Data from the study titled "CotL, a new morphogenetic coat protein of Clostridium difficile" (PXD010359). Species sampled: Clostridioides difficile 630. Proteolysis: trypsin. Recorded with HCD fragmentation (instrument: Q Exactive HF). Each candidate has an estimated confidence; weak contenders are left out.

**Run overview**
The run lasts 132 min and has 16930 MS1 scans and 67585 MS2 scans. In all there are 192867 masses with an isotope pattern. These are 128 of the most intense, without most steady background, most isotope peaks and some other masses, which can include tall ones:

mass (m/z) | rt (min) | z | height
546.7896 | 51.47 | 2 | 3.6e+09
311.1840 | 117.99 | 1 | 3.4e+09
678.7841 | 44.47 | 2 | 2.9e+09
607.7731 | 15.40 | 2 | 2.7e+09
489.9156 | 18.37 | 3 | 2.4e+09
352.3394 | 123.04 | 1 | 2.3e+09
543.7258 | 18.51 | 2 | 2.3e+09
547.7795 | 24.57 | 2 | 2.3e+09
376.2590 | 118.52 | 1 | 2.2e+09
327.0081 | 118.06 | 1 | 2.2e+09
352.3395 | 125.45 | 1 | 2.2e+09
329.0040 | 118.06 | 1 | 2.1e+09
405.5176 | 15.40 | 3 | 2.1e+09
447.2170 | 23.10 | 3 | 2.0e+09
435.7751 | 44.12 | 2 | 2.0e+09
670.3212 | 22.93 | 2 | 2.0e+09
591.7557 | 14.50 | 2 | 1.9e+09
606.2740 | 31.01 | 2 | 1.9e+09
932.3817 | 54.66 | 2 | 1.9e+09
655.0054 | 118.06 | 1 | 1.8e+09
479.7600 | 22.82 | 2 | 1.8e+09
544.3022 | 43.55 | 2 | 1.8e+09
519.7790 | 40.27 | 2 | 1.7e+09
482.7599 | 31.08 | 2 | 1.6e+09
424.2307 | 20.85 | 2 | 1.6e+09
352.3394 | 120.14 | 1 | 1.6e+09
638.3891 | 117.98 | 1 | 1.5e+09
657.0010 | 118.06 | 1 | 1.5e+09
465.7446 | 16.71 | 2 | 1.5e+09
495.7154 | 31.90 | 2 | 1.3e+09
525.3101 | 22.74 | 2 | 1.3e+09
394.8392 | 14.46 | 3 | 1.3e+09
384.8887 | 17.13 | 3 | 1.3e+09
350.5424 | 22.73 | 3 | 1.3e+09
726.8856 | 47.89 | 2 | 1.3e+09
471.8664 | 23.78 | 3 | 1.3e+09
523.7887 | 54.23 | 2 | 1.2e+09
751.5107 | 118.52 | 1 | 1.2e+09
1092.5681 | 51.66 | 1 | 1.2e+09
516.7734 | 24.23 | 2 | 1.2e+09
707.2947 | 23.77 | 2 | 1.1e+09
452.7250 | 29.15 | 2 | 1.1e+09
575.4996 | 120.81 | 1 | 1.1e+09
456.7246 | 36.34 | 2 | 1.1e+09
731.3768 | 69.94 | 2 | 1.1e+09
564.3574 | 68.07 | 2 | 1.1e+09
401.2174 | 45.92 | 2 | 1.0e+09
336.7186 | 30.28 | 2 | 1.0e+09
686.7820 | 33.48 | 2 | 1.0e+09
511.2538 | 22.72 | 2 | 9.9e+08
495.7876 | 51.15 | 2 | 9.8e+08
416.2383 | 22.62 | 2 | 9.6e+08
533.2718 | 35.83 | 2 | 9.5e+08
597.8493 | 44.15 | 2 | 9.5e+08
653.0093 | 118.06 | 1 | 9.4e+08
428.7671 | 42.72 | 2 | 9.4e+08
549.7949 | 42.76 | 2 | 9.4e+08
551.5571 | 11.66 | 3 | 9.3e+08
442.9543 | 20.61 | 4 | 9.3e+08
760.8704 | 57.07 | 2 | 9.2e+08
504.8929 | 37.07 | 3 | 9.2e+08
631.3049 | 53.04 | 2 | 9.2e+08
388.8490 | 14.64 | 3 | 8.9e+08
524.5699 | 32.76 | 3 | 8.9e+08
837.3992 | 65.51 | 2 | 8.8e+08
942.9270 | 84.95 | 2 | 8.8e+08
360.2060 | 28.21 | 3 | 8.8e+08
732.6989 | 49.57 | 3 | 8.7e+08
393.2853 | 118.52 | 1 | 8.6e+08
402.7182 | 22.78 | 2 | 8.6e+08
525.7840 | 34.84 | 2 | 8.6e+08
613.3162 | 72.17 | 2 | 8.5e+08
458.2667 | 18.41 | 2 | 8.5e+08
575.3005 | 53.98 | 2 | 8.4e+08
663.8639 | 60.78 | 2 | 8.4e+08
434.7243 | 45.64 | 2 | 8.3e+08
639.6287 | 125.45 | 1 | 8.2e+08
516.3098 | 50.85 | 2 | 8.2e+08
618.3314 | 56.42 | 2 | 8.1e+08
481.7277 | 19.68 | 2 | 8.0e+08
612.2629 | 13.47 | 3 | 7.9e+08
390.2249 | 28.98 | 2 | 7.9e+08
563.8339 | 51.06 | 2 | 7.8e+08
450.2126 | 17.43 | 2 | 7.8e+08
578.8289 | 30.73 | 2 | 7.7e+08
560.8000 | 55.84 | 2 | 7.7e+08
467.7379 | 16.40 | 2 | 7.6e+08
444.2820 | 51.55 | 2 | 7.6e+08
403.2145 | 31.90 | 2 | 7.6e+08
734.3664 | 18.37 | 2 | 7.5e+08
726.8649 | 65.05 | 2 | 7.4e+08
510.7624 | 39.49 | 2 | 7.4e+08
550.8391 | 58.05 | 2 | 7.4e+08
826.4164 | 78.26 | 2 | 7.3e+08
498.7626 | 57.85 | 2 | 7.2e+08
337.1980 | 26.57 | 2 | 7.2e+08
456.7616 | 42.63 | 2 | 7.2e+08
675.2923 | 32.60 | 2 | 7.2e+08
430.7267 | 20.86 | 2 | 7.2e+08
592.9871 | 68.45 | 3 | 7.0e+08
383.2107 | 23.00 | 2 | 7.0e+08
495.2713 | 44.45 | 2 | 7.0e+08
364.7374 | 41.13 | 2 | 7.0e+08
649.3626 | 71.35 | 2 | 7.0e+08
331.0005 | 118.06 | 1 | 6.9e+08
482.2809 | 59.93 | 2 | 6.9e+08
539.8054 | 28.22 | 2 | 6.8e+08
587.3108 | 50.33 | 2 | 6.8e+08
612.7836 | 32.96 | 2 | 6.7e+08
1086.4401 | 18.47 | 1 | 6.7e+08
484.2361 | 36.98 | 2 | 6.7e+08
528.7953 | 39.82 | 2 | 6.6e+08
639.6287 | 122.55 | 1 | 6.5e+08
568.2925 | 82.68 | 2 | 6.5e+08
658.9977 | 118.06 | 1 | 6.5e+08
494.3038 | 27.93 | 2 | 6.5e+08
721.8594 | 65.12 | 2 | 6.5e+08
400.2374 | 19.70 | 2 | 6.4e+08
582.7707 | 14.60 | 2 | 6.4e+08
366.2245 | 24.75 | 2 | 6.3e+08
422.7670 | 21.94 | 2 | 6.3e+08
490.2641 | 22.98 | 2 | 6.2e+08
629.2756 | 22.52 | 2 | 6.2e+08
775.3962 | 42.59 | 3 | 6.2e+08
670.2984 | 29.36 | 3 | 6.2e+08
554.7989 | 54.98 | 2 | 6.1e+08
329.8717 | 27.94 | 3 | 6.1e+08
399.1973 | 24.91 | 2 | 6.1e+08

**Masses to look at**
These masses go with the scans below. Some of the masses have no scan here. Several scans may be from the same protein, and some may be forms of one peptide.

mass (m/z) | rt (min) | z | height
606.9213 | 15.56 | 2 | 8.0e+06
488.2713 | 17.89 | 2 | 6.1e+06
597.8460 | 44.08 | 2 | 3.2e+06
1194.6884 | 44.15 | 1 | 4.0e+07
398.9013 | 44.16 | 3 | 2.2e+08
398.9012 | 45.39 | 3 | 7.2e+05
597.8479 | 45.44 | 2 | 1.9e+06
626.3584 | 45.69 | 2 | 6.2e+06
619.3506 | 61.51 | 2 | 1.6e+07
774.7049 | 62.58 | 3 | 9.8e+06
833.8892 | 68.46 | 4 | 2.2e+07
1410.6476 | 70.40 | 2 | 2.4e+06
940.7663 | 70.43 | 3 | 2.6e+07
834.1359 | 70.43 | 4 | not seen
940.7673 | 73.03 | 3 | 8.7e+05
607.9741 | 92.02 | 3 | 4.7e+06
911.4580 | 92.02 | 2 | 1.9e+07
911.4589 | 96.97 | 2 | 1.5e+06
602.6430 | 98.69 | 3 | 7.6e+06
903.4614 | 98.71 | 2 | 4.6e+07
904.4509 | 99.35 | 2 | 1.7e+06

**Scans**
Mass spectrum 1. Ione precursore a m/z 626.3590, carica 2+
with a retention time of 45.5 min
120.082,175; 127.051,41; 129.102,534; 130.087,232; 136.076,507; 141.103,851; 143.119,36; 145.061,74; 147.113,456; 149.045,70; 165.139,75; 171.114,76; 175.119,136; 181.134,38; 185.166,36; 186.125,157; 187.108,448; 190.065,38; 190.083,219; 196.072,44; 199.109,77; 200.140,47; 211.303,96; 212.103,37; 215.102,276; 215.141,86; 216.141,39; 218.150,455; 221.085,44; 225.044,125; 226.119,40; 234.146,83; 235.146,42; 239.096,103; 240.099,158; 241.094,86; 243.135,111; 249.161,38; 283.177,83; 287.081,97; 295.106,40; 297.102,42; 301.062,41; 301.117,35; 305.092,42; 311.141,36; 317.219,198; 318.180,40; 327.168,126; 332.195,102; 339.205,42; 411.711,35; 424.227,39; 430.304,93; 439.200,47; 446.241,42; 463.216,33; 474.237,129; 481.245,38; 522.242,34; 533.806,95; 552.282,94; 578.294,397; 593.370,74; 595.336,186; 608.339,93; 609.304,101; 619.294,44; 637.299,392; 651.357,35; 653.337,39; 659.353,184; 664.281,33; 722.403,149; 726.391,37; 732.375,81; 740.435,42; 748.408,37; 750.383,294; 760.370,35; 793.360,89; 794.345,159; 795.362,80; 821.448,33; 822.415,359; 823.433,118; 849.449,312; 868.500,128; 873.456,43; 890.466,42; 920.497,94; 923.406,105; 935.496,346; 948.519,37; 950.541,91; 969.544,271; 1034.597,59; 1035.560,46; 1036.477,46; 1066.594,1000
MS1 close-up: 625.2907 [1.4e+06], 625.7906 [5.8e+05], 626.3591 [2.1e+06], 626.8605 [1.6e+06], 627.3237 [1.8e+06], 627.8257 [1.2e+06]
Labelled peaks: 147.113 [y1 +K], 218.150 [y2 +A], 317.219 [y3 +V], 430.304 [y4 +I], 593.370 [y5 +Y], 740.435 [y6 +F], 868.500 [y8 +GA], 969.544 [y9 +T], 1066.594 [y10 +P], 533.806 [y10++], 283.177 [b2 +K[+57.0215]P], 659.353 [b6], 822.415 [b7 +Y], 411.711 [b7++], 935.496 [b8 +I], 129.102 [y1-H2O], 130.087 [y1-NH3], 200.140 [y2-H2O], 327.168 [int PTGA], 424.227 [int FYI], 439.200 [int GAFY], 474.237 [int PTGAF], 637.299 [int PTGAFY], 120.082 [Imm-F], 136.076 [Imm-Y]
Candidates, best first:
#1 K[+57.0215]PTGAFYIVAK (tentative)
#2 [+57.0215]-KPTGAFYIVAK (doubtful)
The fragments leave the site open.
Protein: Aminotransferase (aspB, Q18BK6)

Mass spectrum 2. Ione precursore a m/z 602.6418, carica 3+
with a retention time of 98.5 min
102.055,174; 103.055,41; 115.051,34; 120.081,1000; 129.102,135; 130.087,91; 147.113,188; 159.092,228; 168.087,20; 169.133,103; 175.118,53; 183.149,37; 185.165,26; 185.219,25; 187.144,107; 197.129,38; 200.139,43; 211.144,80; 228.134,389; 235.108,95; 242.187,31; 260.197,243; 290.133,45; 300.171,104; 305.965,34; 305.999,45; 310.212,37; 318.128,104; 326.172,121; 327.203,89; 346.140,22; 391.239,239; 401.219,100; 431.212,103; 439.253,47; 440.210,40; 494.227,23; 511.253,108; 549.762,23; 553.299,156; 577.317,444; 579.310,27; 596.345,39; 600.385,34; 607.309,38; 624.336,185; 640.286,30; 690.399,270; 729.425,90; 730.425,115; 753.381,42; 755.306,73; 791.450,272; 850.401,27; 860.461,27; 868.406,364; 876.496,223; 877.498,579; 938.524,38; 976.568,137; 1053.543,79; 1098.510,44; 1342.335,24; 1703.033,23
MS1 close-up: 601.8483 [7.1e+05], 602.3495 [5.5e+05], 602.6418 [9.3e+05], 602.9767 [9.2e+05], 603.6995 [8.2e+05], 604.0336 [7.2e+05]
Labelled peaks: 147.113 [y1 +K], 260.197 [y2 +L], 391.239 [y3 +M], 577.317 [y4 +W], 690.399 [y5 +I], 791.450 [y6 +T], 938.524 [y7 +F], 1053.543 [y8 +D], 211.144 [b2 +LP], 310.212 [b3 +V], 439.253 [b4 +E], 553.299 [b5 +N], 624.336 [b6 +A], 753.381 [b7 +E], 868.406 [b8 +D], 129.102 [y1-H2O], 130.087 [y1-NH3], 242.187 [y2-H2O], 607.309 [b6-NH3], 850.401 [b8-H2O], 1098.510 [b10-H2O], 183.149 [a2], 596.345 [a6], 169.133 [int PV-CO], 197.129 [int PV], 290.133 [int WM-CO], 300.171 [int IW], 318.128 [int WM], 326.172 [int PVE], 401.219 [int TIW], 431.212 [int IWM], 511.253 [int PVENA], 102.055 [Imm-E], 120.081 [Imm-F], 159.092 [Imm-W]
Candidates, best first:
#1 LPVENAEDFTIWMLK (confident)
Protein: Aminotransferase (aspB, Q18BK6)

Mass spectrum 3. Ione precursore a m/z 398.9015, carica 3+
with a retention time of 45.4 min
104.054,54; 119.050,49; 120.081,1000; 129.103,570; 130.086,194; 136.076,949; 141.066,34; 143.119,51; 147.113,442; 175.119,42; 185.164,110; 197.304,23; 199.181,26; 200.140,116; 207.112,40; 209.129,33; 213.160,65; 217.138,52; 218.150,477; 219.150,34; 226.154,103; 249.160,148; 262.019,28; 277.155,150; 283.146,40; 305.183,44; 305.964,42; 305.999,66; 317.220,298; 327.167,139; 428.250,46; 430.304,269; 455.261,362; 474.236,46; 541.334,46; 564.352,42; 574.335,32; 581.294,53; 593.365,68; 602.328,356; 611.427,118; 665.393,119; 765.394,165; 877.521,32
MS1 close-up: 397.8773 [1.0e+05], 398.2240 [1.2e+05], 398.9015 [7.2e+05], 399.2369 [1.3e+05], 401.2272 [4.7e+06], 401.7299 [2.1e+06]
Labelled peaks: 147.113 [y1 +K], 218.150 [y2 +A], 317.220 [y3 +V], 430.304 [y4 +I], 593.365 [y5 +Y], 226.154 [b2 +KP], 455.261 [b5 +TGA], 602.328 [b6 +F], 765.394 [b7 +Y], 129.103 [y1-H2O], 130.086 [y1-NH3], 209.129 [b2-NH3], 574.335 [a6], 185.164 [int IV-CO], 213.160 [int IV], 249.160 [int YI-CO], 277.155 [int YI], 327.167 [int PTGA], 474.236 [int PTGAF], 120.081 [Imm-F], 136.076 [Imm-Y]
Candidates, best first:
#1 KPTGAFYIVAK (confident)
Protein: Aminotransferase (aspB, Q18BK6)
Looks chimeric with: KAIDLAFESAK (3+, m/z 398.22): 200.140 [b2], 305.183 [y3], 428.250 [b4], 541.334 [b5], 581.294 [y5]

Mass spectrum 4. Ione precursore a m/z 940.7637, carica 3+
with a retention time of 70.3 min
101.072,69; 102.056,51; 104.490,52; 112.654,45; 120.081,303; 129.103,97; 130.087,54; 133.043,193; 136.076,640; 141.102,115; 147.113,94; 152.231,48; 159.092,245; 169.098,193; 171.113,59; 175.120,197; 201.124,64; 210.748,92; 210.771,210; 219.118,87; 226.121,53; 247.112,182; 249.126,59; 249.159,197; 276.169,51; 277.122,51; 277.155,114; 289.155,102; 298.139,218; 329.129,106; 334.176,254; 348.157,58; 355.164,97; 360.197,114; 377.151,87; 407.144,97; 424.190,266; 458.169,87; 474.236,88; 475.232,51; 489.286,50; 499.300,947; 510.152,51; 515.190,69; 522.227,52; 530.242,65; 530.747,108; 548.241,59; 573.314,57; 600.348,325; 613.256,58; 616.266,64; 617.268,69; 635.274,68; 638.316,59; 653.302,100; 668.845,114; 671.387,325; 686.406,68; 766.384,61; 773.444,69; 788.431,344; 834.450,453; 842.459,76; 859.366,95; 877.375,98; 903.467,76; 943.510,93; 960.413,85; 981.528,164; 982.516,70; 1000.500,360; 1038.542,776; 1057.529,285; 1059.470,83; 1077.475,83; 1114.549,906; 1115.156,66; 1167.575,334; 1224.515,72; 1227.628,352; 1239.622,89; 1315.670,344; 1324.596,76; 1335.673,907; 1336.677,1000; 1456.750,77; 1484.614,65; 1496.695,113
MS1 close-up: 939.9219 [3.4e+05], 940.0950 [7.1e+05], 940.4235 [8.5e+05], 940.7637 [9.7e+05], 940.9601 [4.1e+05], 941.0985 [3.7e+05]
Labelled peaks: 175.120 [y1 +R], 499.300 [y5], 600.348 [y6 +T], 671.387 [y7 +A], 834.450 [y8 +Y], 981.528 [y9 +F], 1038.542 [y10 +G], 1167.575 [y11 +E], 1335.673 [y13 +PA], 277.122 [b2 +EF], 877.375 [b7], 1224.515 [b10 +TVM[+15.9949]], 859.366 [b7-H2O], 960.413 [b8-H2O], 1059.470 [b9-H2O], 530.242 [b9-H2O++], 653.302 [b11-H2O++], 102.056 [a1], 249.126 [a2], 141.102 [int PA-CO], 169.098 [int PA], 171.113 [int GL], 201.124 [int TV], 219.118 [int VM[+15.9949]-CO], 247.112 [int VM[+15.9949]], 298.139 [int PAE], 329.129 [int C[+57.0215]PA], 355.164 [int PAEG], 407.144 [int M[+15.9949]VC[+57.0215]], 458.169 [int C[+57.0215]PAE], 120.081 [Imm-F], 133.043 [Imm-C(cam)], 136.076 [Imm-Y], 530.747 [b9-H2O++ isotope], 1336.677 [y13 isotope]
Candidates, best first:
#1 EFNKDNETVM[+15.9949]VC[+57.0215]PAEGFYATPGLGR as its M+2 isotope (confident)
Protein: Aminotransferase (aspB, Q18BK6)

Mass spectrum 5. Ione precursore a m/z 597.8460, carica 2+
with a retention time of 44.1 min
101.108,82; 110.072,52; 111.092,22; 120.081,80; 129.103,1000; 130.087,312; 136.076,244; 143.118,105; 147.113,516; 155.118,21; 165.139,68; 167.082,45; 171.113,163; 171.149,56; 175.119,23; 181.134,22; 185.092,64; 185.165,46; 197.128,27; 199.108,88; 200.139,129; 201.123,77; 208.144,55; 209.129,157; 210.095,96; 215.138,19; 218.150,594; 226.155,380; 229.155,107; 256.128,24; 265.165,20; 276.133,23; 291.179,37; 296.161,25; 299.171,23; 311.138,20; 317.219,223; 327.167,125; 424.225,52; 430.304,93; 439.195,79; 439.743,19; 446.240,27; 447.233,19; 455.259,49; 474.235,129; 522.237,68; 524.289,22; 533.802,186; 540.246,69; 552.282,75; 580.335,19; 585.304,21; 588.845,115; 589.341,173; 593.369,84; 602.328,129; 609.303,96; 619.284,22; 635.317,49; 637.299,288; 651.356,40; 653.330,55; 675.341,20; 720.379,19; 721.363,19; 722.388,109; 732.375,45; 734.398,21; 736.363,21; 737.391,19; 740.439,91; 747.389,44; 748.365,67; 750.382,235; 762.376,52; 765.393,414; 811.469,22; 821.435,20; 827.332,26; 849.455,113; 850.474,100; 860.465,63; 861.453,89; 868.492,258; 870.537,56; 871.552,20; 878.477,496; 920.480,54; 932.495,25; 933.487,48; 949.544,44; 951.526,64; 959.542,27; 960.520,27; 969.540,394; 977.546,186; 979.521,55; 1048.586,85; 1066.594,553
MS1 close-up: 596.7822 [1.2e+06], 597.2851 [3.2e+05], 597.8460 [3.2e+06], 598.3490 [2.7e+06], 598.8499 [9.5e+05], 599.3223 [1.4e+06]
The same neutral mass as scan 3, at another charge. Recurring here: scan 3's b5, b6, b7, y1, y2, y3, y4 and y5.
Labelled peaks: 147.113 [y1 +K], 218.150 [y2 +A], 317.219 [y3 +V], 430.304 [y4 +I], 593.369 [y5 +Y], 740.439 [y6 +F], 811.469 [y7 +A], 868.492 [y8 +G], 969.540 [y9 +T], 1066.594 [y10 +P], 533.802 [y10++], 226.155 [b2 +KP], 455.259 [b5 +TGA], 602.328 [b6 +F], 765.393 [b7 +Y], 878.477 [b8 +I], 439.743 [b8++], 977.546 [b9 +V], 1048.586 [b10 +A], 129.103 [y1-H2O], 130.087 [y1-NH3], 200.139 [y2-H2O], 201.123 [y2-NH3], 951.526 [y9-H2O], 208.144 [b2-H2O], 209.129 [b2-NH3], 585.304 [b6-NH3], 747.389 [b7-H2O], 748.365 [b7-NH3], 860.465 [b8-H2O], 861.453 [b8-NH3], 959.542 [b9-H2O], 960.520 [b9-NH3], 101.108 [a1], 588.845 [parent-H2O++], 589.341 [parent-NH3++], 143.118 [int VA-CO], 171.113 [int VA], 199.108 [int PT], 256.128 [int PTG], 276.133 [int GAF], 311.138 [int FY], 327.167 [int PTGA], 424.225 [int FYI], 439.195 [int GAFY], 474.235 [int PTGAF], 637.299 [int PTGAFY], 120.081 [Imm-F], 136.076 [Imm-Y]
Candidates, best first:
#1 KPTGAFYIVAK (confident)
Protein: Aminotransferase (aspB, Q18BK6)

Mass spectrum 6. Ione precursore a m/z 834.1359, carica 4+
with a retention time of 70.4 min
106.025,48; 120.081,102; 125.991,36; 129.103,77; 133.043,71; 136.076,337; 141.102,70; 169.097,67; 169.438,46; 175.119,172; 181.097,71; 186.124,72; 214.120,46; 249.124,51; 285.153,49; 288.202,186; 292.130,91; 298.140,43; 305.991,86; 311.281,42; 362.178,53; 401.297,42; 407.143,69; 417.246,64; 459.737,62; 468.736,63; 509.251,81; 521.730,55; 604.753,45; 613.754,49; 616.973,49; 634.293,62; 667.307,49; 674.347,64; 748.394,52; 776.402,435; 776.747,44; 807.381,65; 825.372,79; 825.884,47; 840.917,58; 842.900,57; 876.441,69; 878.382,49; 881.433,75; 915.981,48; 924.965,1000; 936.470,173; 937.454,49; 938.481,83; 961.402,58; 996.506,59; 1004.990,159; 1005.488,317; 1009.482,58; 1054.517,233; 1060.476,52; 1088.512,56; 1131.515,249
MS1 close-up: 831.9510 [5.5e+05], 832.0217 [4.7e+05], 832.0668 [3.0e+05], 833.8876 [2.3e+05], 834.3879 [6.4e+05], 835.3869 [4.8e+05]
Labelled peaks: 175.119 [y1 +R], 288.202 [y2 +I], 417.246 [y3 +E], 674.347 [y12++], 776.402 [y14++ +GF], 840.917 [y15++ +E], 876.441 [y16++ +A], 924.965 [y17++ +P], 616.973 [y17+++], 1004.990 [y18++ +C[+57.0215]], 1054.517 [y19++ +V], 634.293 [b5], 961.402 [b8-H2O], 1060.476 [b9-H2O], 604.753 [b10-NH3++], 249.124 [a2], 141.102 [int PA-CO], 169.097 [int PA], 298.140 [int PAE], 407.143 [int M[+15.9949]VC[+57.0215]], 120.081 [Imm-F], 133.043 [Imm-C(cam)], 136.076 [Imm-Y], 1005.488 [y18++ isotope]
Candidates, best first:
#1 EFNKDN[+0.9840]ETVM[+15.9949]VC[+57.0215]PAEGFYATPGLGRDEIR as its M+1 isotope (tentative)
#2 EFN[+0.9840]KDNETVM[+15.9949]VC[+57.0215]PAEGFYATPGLGRDEIR as its M+1 isotope (tentative)
Protein: Aminotransferase (aspB, Q18BK6)

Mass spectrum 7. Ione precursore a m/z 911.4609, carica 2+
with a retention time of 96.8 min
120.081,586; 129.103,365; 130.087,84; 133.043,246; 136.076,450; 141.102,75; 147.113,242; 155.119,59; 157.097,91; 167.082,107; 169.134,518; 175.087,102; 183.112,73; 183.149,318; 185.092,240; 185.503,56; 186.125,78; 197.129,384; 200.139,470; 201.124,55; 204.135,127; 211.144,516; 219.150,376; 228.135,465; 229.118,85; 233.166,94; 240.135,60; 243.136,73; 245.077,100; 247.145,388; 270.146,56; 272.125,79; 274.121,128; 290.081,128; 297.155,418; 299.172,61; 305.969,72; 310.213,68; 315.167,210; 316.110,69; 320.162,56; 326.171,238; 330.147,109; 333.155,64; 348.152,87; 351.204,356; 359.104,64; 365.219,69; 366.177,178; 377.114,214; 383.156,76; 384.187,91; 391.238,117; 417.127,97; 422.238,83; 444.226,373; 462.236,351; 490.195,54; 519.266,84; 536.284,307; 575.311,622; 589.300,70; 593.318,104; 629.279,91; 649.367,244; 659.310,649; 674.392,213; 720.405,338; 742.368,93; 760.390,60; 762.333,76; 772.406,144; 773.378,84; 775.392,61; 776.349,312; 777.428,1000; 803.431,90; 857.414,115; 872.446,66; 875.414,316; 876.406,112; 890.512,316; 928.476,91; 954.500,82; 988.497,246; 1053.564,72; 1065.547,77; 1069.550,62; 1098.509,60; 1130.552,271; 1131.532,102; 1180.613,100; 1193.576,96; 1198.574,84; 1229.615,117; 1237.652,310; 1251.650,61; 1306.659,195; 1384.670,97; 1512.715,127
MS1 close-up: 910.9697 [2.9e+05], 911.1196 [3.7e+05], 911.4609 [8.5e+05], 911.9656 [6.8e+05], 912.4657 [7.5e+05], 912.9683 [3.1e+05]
Relative to scan 2, the neutral mass is about 16.00 Da heavier. Recurring here: that scan's b2, b3 and y1. Shifted by that mass: that scan's y4 to 593.318, y8 to 1069.550.
Labelled peaks: 147.113 [y1 +K], 593.318 [y4 +WM[+15.9949]L], 954.500 [y7 +FTI], 1069.550 [y8 +D], 1198.574 [y9 +E], 1512.715 [y12 +ENA], 211.144 [b2 +LP], 310.213 [b3 +V], 1229.615 [b11], 129.103 [y1-H2O], 130.087 [y1-NH3], 890.512 [y7-CH4SO], 1098.509 [b10-H2O], 183.149 [a2], 120.081 [Imm-F]
Candidates, best first:
#1 LPVENAEDFTIWM[+15.9949]LK (fairly confident)
Protein: Aminotransferase (aspB, Q18BK6)

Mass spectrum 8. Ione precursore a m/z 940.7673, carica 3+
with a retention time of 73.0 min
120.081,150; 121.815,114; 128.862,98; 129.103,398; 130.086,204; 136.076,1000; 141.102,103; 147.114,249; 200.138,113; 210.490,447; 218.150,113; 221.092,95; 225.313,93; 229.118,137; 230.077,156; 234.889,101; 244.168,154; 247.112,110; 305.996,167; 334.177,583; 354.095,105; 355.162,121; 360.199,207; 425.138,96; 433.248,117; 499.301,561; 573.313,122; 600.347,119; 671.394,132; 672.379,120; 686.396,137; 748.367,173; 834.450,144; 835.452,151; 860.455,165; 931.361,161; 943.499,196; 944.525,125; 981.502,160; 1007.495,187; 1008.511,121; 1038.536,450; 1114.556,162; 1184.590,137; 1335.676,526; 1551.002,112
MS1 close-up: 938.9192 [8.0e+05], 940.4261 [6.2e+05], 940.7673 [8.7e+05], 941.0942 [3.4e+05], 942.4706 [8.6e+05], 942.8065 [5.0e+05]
Labelled peaks: 499.301 [y5], 600.347 [y6 +T], 671.394 [y7 +A], 834.450 [y8 +Y], 981.502 [y9 +F], 1038.536 [y10 +G], 1335.676 [y13 +PAE], 748.367 [y14++ +C[+57.0215]], 355.162 [int PAEG], 120.081 [Imm-F], 136.076 [Imm-Y], 835.452 [y8 isotope]
Candidates, best first:
#1 EFNKDNETVM[+15.9949]VC[+57.0215]PAEGFYATPGLGR as its M+2 isotope (fairly confident)
Protein: Aminotransferase (aspB, Q18BK6)

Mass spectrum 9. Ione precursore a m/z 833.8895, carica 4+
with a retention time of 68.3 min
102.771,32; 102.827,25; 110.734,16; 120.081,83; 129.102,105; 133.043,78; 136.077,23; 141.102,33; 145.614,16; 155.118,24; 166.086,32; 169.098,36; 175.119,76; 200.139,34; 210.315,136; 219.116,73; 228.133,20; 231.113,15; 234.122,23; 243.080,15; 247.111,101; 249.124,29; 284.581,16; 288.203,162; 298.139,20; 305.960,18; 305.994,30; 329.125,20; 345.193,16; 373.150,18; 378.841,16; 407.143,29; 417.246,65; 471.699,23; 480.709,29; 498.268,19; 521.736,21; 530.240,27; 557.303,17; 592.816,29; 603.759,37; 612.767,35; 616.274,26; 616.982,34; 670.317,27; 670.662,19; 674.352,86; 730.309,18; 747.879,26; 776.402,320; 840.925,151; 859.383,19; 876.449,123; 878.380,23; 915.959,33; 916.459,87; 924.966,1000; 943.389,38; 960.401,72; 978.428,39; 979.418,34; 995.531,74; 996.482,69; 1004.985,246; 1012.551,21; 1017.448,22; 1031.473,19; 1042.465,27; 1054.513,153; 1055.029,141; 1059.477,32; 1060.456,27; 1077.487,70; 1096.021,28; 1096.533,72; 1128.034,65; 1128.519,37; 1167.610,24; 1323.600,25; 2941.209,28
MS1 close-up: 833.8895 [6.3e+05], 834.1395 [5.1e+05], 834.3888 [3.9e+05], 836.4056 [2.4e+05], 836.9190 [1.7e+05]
Labelled peaks: 175.119 [y1 +R], 288.203 [y2 +I], 417.246 [y3 +E], 1012.551 [y9], 557.303 [y10++ +T], 592.816 [y11++ +A], 674.352 [y12++ +Y], 747.879 [y13++ +F], 776.402 [y14++ +G], 840.925 [y15++ +E], 876.449 [y16++ +A], 924.966 [y17++ +P], 616.982 [y17+++], 1004.985 [y18++ +C[+57.0215]], 670.317 [y18+++], 1054.513 [y19++ +V], 1128.034 [y20++ +M[+15.9949]], 978.428 [b8], 1077.487 [b9 +V], 612.767 [b10++ +M[+15.9949]], 1323.600 [b11 +V], 995.531 [y9-NH3], 498.268 [y9-NH3++], 1167.610 [y11-NH3], 915.959 [y17-H2O++], 916.459 [y17-NH3++], 996.482 [y18-NH3++], 373.150 [b3-H2O], 616.274 [b5-H2O], 730.309 [b6-H2O], 960.401 [b8-H2O], 480.709 [b8-H2O++], 1059.477 [b9-H2O], 1060.456 [b9-NH3], 530.240 [b9-H2O++], 603.759 [b10-H2O++], 249.124 [a2], 141.102 [int PA-CO], 169.098 [int PA], 219.116 [int VM[+15.9949]-CO], 228.133 [int GLG], 247.111 [int VM[+15.9949]], 298.139 [int PAE], 407.143 [int M[+15.9949]VC[+57.0215]], 120.081 [Imm-F], 133.043 [Imm-C(cam)], 136.077 [Imm-Y]
Candidates, best first:
#1 EFNKDNETVM[+15.9949]VC[+57.0215]PAEGFYATPGLGRDEIR as its M+1 isotope (confident)
Protein: Aminotransferase (aspB, Q18BK6)

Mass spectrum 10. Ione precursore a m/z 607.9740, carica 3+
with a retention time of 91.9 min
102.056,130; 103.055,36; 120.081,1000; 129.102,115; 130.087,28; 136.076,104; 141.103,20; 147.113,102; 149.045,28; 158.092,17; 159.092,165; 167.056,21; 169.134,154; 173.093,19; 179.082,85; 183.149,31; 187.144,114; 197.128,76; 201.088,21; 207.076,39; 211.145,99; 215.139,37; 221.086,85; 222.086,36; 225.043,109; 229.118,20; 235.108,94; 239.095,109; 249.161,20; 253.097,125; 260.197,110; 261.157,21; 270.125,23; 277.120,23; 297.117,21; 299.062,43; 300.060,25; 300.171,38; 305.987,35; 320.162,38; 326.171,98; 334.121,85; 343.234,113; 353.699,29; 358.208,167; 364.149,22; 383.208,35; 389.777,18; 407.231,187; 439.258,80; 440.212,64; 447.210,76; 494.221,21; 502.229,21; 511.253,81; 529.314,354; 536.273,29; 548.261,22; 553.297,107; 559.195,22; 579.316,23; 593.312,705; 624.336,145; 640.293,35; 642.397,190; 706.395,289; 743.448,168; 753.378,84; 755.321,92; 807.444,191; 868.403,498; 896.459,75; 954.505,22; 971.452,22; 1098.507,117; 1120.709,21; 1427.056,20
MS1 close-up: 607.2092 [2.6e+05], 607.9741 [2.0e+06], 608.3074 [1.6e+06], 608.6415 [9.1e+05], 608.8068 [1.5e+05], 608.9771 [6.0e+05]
Same neutral mass as scan 7, in a different charge state, but 5 min earlier. Recurring here: scan 7's b2, y1, y4 and y7.
Labelled peaks: 147.113 [y1 +K], 260.197 [y2 +L], 407.231 [y3 +M[+15.9949]], 593.312 [y4 +W], 706.395 [y5 +I], 353.699 [y5++], 807.444 [y6 +T], 954.505 [y7 +F], 211.145 [b2 +LP], 439.258 [b4 +VE], 553.297 [b5 +N], 624.336 [b6 +A], 753.378 [b7 +E], 868.403 [b8 +D], 129.102 [y1-H2O], 130.087 [y1-NH3], 343.234 [y3-CH4SO], 529.314 [y4-CH4SO], 642.397 [y5-CH4SO], 743.448 [y6-CH4SO], 536.273 [b5-NH3], 1098.507 [b10-H2O], 183.149 [a2], 169.134 [int PV-CO], 173.093 [int AE-CO], 187.144 [int TI-CO], 197.128 [int PV], 201.088 [int AE], 215.139 [int TI], 229.118 [int VE], 300.171 [int IW], 326.171 [int PVE], 334.121 [int WM[+15.9949]], 364.149 [int DFT], 440.212 [int PVEN], 447.210 [int IWM[+15.9949]], 511.253 [int PVENA], 640.293 [int PVENAE], 102.056 [Imm-E], 120.081 [Imm-F], 159.092 [Imm-W]
Candidates, best first:
#1 LPVENAEDFTIWM[+15.9949]LK (confident)
Protein: Aminotransferase (aspB, Q18BK6)

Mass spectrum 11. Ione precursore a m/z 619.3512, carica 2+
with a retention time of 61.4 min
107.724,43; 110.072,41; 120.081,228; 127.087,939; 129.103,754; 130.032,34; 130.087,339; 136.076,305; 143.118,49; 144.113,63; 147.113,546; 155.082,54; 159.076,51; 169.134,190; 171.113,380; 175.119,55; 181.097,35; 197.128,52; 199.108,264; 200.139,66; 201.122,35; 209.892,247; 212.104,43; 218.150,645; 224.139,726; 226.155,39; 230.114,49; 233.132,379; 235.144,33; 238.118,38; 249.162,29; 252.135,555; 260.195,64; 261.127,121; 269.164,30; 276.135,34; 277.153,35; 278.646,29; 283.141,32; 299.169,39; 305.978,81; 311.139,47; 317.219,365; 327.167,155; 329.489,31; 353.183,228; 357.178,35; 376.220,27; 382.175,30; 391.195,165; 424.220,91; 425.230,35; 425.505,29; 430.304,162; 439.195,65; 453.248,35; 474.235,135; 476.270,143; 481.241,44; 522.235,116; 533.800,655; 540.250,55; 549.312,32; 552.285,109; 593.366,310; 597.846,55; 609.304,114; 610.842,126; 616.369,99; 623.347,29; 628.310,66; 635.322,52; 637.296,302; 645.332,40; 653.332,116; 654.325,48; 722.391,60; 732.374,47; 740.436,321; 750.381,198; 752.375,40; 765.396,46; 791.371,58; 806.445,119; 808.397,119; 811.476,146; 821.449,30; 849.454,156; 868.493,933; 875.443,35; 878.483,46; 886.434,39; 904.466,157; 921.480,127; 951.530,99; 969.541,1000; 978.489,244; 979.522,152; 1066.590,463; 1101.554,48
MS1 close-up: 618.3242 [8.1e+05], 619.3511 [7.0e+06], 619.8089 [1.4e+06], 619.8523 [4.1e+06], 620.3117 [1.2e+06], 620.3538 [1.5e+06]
Against scan 3, this peptide measures about 43.01 Da heavier. Shared peaks include scan 3's y1, y2, y3, y4 and y5. Shifted by that mass: that scan's b2 to 269.164, b6 to 645.332, b7 to 808.397.
Labelled peaks: 147.113 [y1 +K], 218.150 [y2 +A], 317.219 [y3 +V], 430.304 [y4 +I], 593.366 [y5 +Y], 740.436 [y6 +F], 811.476 [y7 +A], 868.493 [y8 +G], 969.541 [y9 +T], 1066.590 [y10 +P], 533.800 [y10++], 269.164 [b2 +[+43.0058]-KP], 645.332 [b6], 808.397 [b7 +Y], 921.480 [b8 +I], 129.103 [y1-H2O], 130.087 [y1-NH3], 200.139 [y2-H2O], 201.122 [y2-NH3], 951.530 [y9-H2O], 476.270 [y9-H2O++], 252.135 [b2-NH3], 353.183 [b3-NH3], 481.241 [b5-NH3], 628.310 [b6-NH3], 791.371 [b7-NH3], 904.466 [b8-NH3], 144.113 [a1], 610.842 [parent-NH3++], 143.118 [int VA-CO], 159.076 [int TG], 171.113 [int VA], 181.097 [int PT-H2O], 199.108 [int PT], 212.104 [int TGA-H2O], 230.114 [int TGA], 249.162 [int YI-CO], 276.135 [int GAF], 277.153 [int YI], 311.139 [int FY], 327.167 [int PTGA], 382.175 [int AFY], 424.220 [int FYI], 439.195 [int GAFY], 474.235 [int PTGAF], 637.296 [int PTGAFY], 120.081 [Imm-F], 136.076 [Imm-Y]
Candidates, best first:
#1 [+43.0058]-KPTGAFYIVAK (fairly confident)
Protein: Aminotransferase (aspB, Q18BK6)

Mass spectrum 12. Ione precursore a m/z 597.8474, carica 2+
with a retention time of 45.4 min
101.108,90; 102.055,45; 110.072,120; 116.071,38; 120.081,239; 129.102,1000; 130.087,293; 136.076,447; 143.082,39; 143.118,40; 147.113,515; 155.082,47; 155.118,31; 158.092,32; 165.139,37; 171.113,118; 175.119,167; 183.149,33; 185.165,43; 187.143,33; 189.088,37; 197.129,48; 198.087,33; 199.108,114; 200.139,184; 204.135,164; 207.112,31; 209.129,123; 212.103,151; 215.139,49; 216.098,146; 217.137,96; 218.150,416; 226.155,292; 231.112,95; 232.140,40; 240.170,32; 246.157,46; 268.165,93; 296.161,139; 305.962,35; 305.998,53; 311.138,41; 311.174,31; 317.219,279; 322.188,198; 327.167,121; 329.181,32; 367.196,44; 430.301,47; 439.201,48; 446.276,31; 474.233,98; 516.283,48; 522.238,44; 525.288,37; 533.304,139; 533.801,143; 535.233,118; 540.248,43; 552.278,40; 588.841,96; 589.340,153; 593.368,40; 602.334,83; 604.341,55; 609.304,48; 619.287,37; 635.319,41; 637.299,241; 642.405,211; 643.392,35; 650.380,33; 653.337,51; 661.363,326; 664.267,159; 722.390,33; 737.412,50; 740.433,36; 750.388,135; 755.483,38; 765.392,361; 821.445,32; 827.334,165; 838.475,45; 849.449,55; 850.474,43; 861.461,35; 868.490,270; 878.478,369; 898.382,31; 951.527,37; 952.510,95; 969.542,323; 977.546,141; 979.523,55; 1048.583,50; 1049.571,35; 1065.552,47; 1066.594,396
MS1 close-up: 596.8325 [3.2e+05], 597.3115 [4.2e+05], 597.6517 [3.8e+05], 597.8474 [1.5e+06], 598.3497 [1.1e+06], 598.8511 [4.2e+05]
The same neutral mass as scan 3, in a different charge state and at about the same time. Recurring here: that scan's b2, b6, b7, y1, y2, y3, y4 and y5.
Labelled peaks: 147.113 [y1 +K], 218.150 [y2 +A], 317.219 [y3 +V], 430.301 [y4 +I], 593.368 [y5 +Y], 740.433 [y6 +F], 868.490 [y8 +GA], 969.542 [y9 +T], 1066.594 [y10 +P], 533.801 [y10++], 226.155 [b2 +KP], 602.334 [b6], 765.392 [b7 +Y], 878.478 [b8 +I], 977.546 [b9 +V], 1048.583 [b10 +A], 129.102 [y1-H2O], 130.087 [y1-NH3], 200.139 [y2-H2O], 951.527 [y9-H2O], 952.510 [y9-NH3], 1049.571 [y10-NH3], 525.288 [y10-NH3++], 209.129 [b2-NH3], 367.196 [b4-NH3], 516.283 [b10-NH3++], 101.108 [a1], 588.841 [parent-H2O++], 589.340 [parent-NH3++], 143.118 [int VA-CO], 171.113 [int VA], 199.108 [int PT], 311.138 [int FY], 327.167 [int PTGA], 439.201 [int GAFY], 474.233 [int PTGAF], 637.299 [int PTGAFY], 120.081 [Imm-F], 136.076 [Imm-Y]
Candidates, best first:
#1 KPTGAFYIVAK (confident)
Protein: Aminotransferase (aspB, Q18BK6)

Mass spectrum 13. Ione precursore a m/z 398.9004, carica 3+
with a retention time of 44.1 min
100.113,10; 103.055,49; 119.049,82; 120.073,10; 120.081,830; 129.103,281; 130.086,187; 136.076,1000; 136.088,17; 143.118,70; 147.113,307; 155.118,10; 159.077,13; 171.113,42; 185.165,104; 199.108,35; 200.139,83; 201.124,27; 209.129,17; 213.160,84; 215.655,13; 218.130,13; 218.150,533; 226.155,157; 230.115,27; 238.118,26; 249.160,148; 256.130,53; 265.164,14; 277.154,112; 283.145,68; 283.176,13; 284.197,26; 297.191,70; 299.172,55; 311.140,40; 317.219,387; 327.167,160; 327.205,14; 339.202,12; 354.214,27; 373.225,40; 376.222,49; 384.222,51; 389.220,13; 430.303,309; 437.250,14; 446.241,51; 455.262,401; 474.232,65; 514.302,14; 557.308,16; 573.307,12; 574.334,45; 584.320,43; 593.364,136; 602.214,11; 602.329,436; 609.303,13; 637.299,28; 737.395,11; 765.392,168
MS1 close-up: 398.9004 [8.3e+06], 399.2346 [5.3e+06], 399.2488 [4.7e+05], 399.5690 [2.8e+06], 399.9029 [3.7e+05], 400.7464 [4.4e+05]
The same neutral mass as scan 12, at another charge. Shared peaks include that scan's b2, b6, b7, y1, y2, y3, y4 and y5.
Labelled peaks: 147.113 [y1 +K], 218.150 [y2 +A], 317.219 [y3 +V], 430.303 [y4 +I], 215.655 [y4++], 593.364 [y5 +Y], 226.155 [b2 +KP], 327.205 [b3 +T], 384.222 [b4 +G], 455.262 [b5 +A], 602.329 [b6 +F], 765.392 [b7 +Y], 129.103 [y1-H2O], 130.086 [y1-NH3], 200.139 [y2-H2O], 201.124 [y2-NH3], 209.129 [b2-NH3], 437.250 [b5-H2O], 584.320 [b6-H2O], 574.334 [a6], 737.395 [a7], 143.118 [int VA-CO], 159.077 [int TG], 171.113 [int VA], 185.165 [int IV-CO], 199.108 [int PT], 213.160 [int IV], 230.115 [int TGA], 238.118 [int PTG-H2O], 249.160 [int YI-CO], 256.130 [int PTG], 277.154 [int YI], 283.145 [int FY-CO], 284.197 [int IVA], 311.140 [int FY], 327.167 [int PTGA], 376.222 [int YIV], 474.232 [int PTGAF], 637.299 [int PTGAFY], 120.081 [Imm-F], 136.076 [Imm-Y]
Candidates, best first:
#1 KPTGAFYIVAK (confident)
Protein: Aminotransferase (aspB, Q18BK6)

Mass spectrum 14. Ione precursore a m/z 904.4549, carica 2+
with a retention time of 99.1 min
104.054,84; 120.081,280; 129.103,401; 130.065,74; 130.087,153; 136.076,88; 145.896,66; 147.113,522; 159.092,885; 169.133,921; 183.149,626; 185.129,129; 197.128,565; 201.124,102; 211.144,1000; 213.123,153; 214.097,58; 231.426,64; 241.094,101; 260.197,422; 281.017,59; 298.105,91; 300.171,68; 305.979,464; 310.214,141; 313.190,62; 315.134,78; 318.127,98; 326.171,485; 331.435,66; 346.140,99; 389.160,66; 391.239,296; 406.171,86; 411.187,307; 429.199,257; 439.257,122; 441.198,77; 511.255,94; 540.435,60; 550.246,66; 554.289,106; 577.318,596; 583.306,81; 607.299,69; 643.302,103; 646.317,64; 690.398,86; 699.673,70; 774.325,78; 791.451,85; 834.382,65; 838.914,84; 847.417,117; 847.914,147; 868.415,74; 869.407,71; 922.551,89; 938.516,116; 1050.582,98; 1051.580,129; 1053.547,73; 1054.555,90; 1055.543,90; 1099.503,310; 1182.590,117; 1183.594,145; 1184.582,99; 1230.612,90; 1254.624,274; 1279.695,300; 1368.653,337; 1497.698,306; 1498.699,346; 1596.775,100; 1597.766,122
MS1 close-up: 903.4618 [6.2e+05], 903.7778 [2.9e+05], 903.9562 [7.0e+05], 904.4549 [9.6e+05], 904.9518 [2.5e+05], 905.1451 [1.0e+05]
Labelled peaks: 147.113 [y1 +K], 260.197 [y2 +L], 391.239 [y3 +M], 577.318 [y4 +W], 690.398 [y5 +I], 791.451 [y6 +T], 938.516 [y7 +F], 1053.547 [y8 +D], 1182.590 [y9 +E], 1368.653 [y11 +N[+0.9840]A], 1497.698 [y12 +E], 1596.775 [y13 +V], 847.417 [y14++ +P], 211.144 [b2 +LP], 310.214 [b3 +V], 439.257 [b4 +E], 554.289 [b5 +N[+0.9840]], 129.103 [y1-H2O], 130.087 [y1-NH3], 1099.503 [b10-H2O], 183.149 [a2], 169.133 [int PV-CO], 197.128 [int PV], 300.171 [int IW], 318.127 [int WM], 326.171 [int PVE], 441.198 [int PVEN[+0.9840]], 104.054 [Imm-M], 120.081 [Imm-F], 159.092 [Imm-W], 847.914 [y14++ isotope], 1054.555 [y8 isotope], 1183.594 [y9 isotope], 1498.699 [y12 isotope], 1597.766 [y13 isotope]
Candidates, best first:
#1 LPVEN[+0.9840]AEDFTIWMLK as its M+1 isotope (fairly confident)
Protein: Aminotransferase (aspB, Q18BK6)

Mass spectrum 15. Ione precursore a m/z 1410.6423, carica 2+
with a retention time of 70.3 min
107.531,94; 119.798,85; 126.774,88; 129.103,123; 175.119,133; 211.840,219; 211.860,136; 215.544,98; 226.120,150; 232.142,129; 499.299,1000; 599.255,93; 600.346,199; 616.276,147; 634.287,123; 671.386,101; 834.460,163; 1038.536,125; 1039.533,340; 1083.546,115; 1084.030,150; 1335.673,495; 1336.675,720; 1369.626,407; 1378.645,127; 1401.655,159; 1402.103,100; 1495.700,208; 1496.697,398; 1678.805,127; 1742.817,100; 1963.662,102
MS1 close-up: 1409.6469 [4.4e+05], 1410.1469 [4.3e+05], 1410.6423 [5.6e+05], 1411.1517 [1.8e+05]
Labelled peaks: 175.119 [y1 +R], 232.142 [y2 +G], 499.299 [y5 +PGL], 600.346 [y6 +T], 671.386 [y7 +A], 834.460 [y8 +Y], 1038.536 [y10 +GF], 1335.673 [y13 +PAE], 1495.700 [y14 +C[+57.0215]], 634.287 [b5], 616.276 [b5-H2O], 1039.533 [y10 isotope], 1336.675 [y13 isotope], 1496.697 [y14 isotope]
Candidates, best first:
#1 EFNKDNETVM[+15.9949]VC[+57.0215]PAEGFYATPGLGR as its M+2 isotope (leaning)
#2 EFNKDN[+0.9840]ETVM[+15.9949]VC[+57.0215]PAEGFYATPGLGR as its M+1 isotope (doubtful)
The extra dalton could be deamidation or an isotope peak.
Protein: Aminotransferase (aspB, Q18BK6)

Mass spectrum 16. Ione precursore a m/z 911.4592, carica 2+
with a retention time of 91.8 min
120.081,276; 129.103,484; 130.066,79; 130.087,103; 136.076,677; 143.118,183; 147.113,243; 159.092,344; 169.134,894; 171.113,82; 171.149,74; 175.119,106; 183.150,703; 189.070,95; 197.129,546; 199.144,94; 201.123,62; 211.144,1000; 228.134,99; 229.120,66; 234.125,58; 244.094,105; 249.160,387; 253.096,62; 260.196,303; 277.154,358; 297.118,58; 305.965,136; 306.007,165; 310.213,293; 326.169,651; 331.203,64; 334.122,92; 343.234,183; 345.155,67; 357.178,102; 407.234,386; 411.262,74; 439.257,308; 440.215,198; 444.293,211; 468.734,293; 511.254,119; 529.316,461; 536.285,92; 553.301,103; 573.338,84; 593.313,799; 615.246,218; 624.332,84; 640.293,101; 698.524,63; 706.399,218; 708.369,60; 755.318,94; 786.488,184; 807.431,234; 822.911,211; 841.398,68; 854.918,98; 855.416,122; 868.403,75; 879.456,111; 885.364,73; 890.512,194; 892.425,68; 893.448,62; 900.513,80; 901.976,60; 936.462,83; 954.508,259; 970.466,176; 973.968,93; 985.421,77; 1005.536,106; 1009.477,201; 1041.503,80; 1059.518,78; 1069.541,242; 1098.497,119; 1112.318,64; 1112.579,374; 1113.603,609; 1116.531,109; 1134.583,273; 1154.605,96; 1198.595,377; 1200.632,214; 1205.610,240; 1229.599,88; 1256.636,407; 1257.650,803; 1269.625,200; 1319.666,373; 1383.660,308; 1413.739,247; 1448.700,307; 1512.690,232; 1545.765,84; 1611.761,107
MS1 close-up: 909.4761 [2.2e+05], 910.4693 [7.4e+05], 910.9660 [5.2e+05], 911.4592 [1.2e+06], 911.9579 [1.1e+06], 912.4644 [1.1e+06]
Same precursor as scan 7, but 5 min earlier. Shared peaks include scan 7's b3, b11, y1, y4, y7, y8, y9 and y12.
Labelled peaks: 147.113 [y1 +K], 260.196 [y2 +L], 407.234 [y3 +M[+15.9949]], 593.313 [y4 +W], 706.399 [y5 +I], 807.431 [y6 +T], 954.508 [y7 +F], 1069.541 [y8 +D], 1198.595 [y9 +E], 1269.625 [y10 +A], 1383.660 [y11 +N], 1512.690 [y12 +E], 1611.761 [y13 +V], 854.918 [y14++ +P], 211.144 [b2 +LP], 310.213 [b3 +V], 439.257 [b4 +E], 553.301 [b5 +N], 624.332 [b6 +A], 868.403 [b8 +ED], 1116.531 [b10 +FT], 1229.599 [b11 +I], 129.103 [y1-H2O], 130.087 [y1-NH3], 343.234 [y3-CH4SO], 529.316 [y4-CH4SO], 890.512 [y7-CH4SO], 1005.536 [y8-CH4SO], 1134.583 [y9-CH4SO], 1319.666 [y11-CH4SO], 1448.700 [y12-CH4SO], 1098.497 [b10-H2O], 183.150 [a2], 411.262 [a4], 879.456 [parent-CH4SO++], 326.169 [int PVE], 440.215 [int PVEN], 511.254 [int PVENA], 640.293 [int PVENAE], 120.081 [Imm-F], 159.092 [Imm-W], 855.416 [y14++ isotope]
Candidates, best first:
#1 LPVENAEDFTIWM[+15.9949]LK (confident)
Protein: Aminotransferase (aspB, Q18BK6)

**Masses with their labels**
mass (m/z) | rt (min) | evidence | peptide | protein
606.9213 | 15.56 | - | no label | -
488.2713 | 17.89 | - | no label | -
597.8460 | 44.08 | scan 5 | KPTGAFYIVAK | aspB
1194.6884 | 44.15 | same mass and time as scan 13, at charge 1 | KPTGAFYIVAK | aspB
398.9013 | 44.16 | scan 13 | KPTGAFYIVAK | aspB
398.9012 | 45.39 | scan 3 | KPTGAFYIVAK | aspB
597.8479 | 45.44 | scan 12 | KPTGAFYIVAK | aspB
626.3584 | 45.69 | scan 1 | K[+57.0215]PTGAFYIVAK (site uncertain) | aspB
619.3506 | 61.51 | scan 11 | [+43.0058]-KPTGAFYIVAK | aspB
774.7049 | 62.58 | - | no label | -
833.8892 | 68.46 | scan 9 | EFNKDNETVM[+15.9949]VC[+57.0215]PAEGFYATPGLGRDEIR as its M+1 isotope | aspB
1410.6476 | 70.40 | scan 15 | EFNKDNETVM[+15.9949]VC[+57.0215]PAEGFYATPGLGR as its M+2 isotope (uncertain) | aspB
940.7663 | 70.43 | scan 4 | EFNKDNETVM[+15.9949]VC[+57.0215]PAEGFYATPGLGR as its M+2 isotope | aspB
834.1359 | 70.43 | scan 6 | EFNKDN[+0.9840]ETVM[+15.9949]VC[+57.0215]PAEGFYATPGLGRDEIR as its M+1 isotope (uncertain) | aspB
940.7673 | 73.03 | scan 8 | EFNKDNETVM[+15.9949]VC[+57.0215]PAEGFYATPGLGR as its M+2 isotope | aspB
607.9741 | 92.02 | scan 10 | LPVENAEDFTIWM[+15.9949]LK | aspB
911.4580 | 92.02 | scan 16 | LPVENAEDFTIWM[+15.9949]LK | aspB
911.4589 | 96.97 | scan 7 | LPVENAEDFTIWM[+15.9949]LK | aspB
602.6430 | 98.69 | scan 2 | LPVENAEDFTIWMLK | aspB
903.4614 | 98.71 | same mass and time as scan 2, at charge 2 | LPVENAEDFTIWMLK | aspB
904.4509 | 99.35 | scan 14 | LPVEN[+0.9840]AEDFTIWMLK as its M+1 isotope | aspB

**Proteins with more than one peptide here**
- Scans 1, 2, 3, 4, 5, 6, 7, 8, 9, 10, 11, 12, 13, 14, 15 and 16: 4 peptides of Aminotransferase (aspB, Q18BK6). These scans cover residues 315-369 of its 398 residues.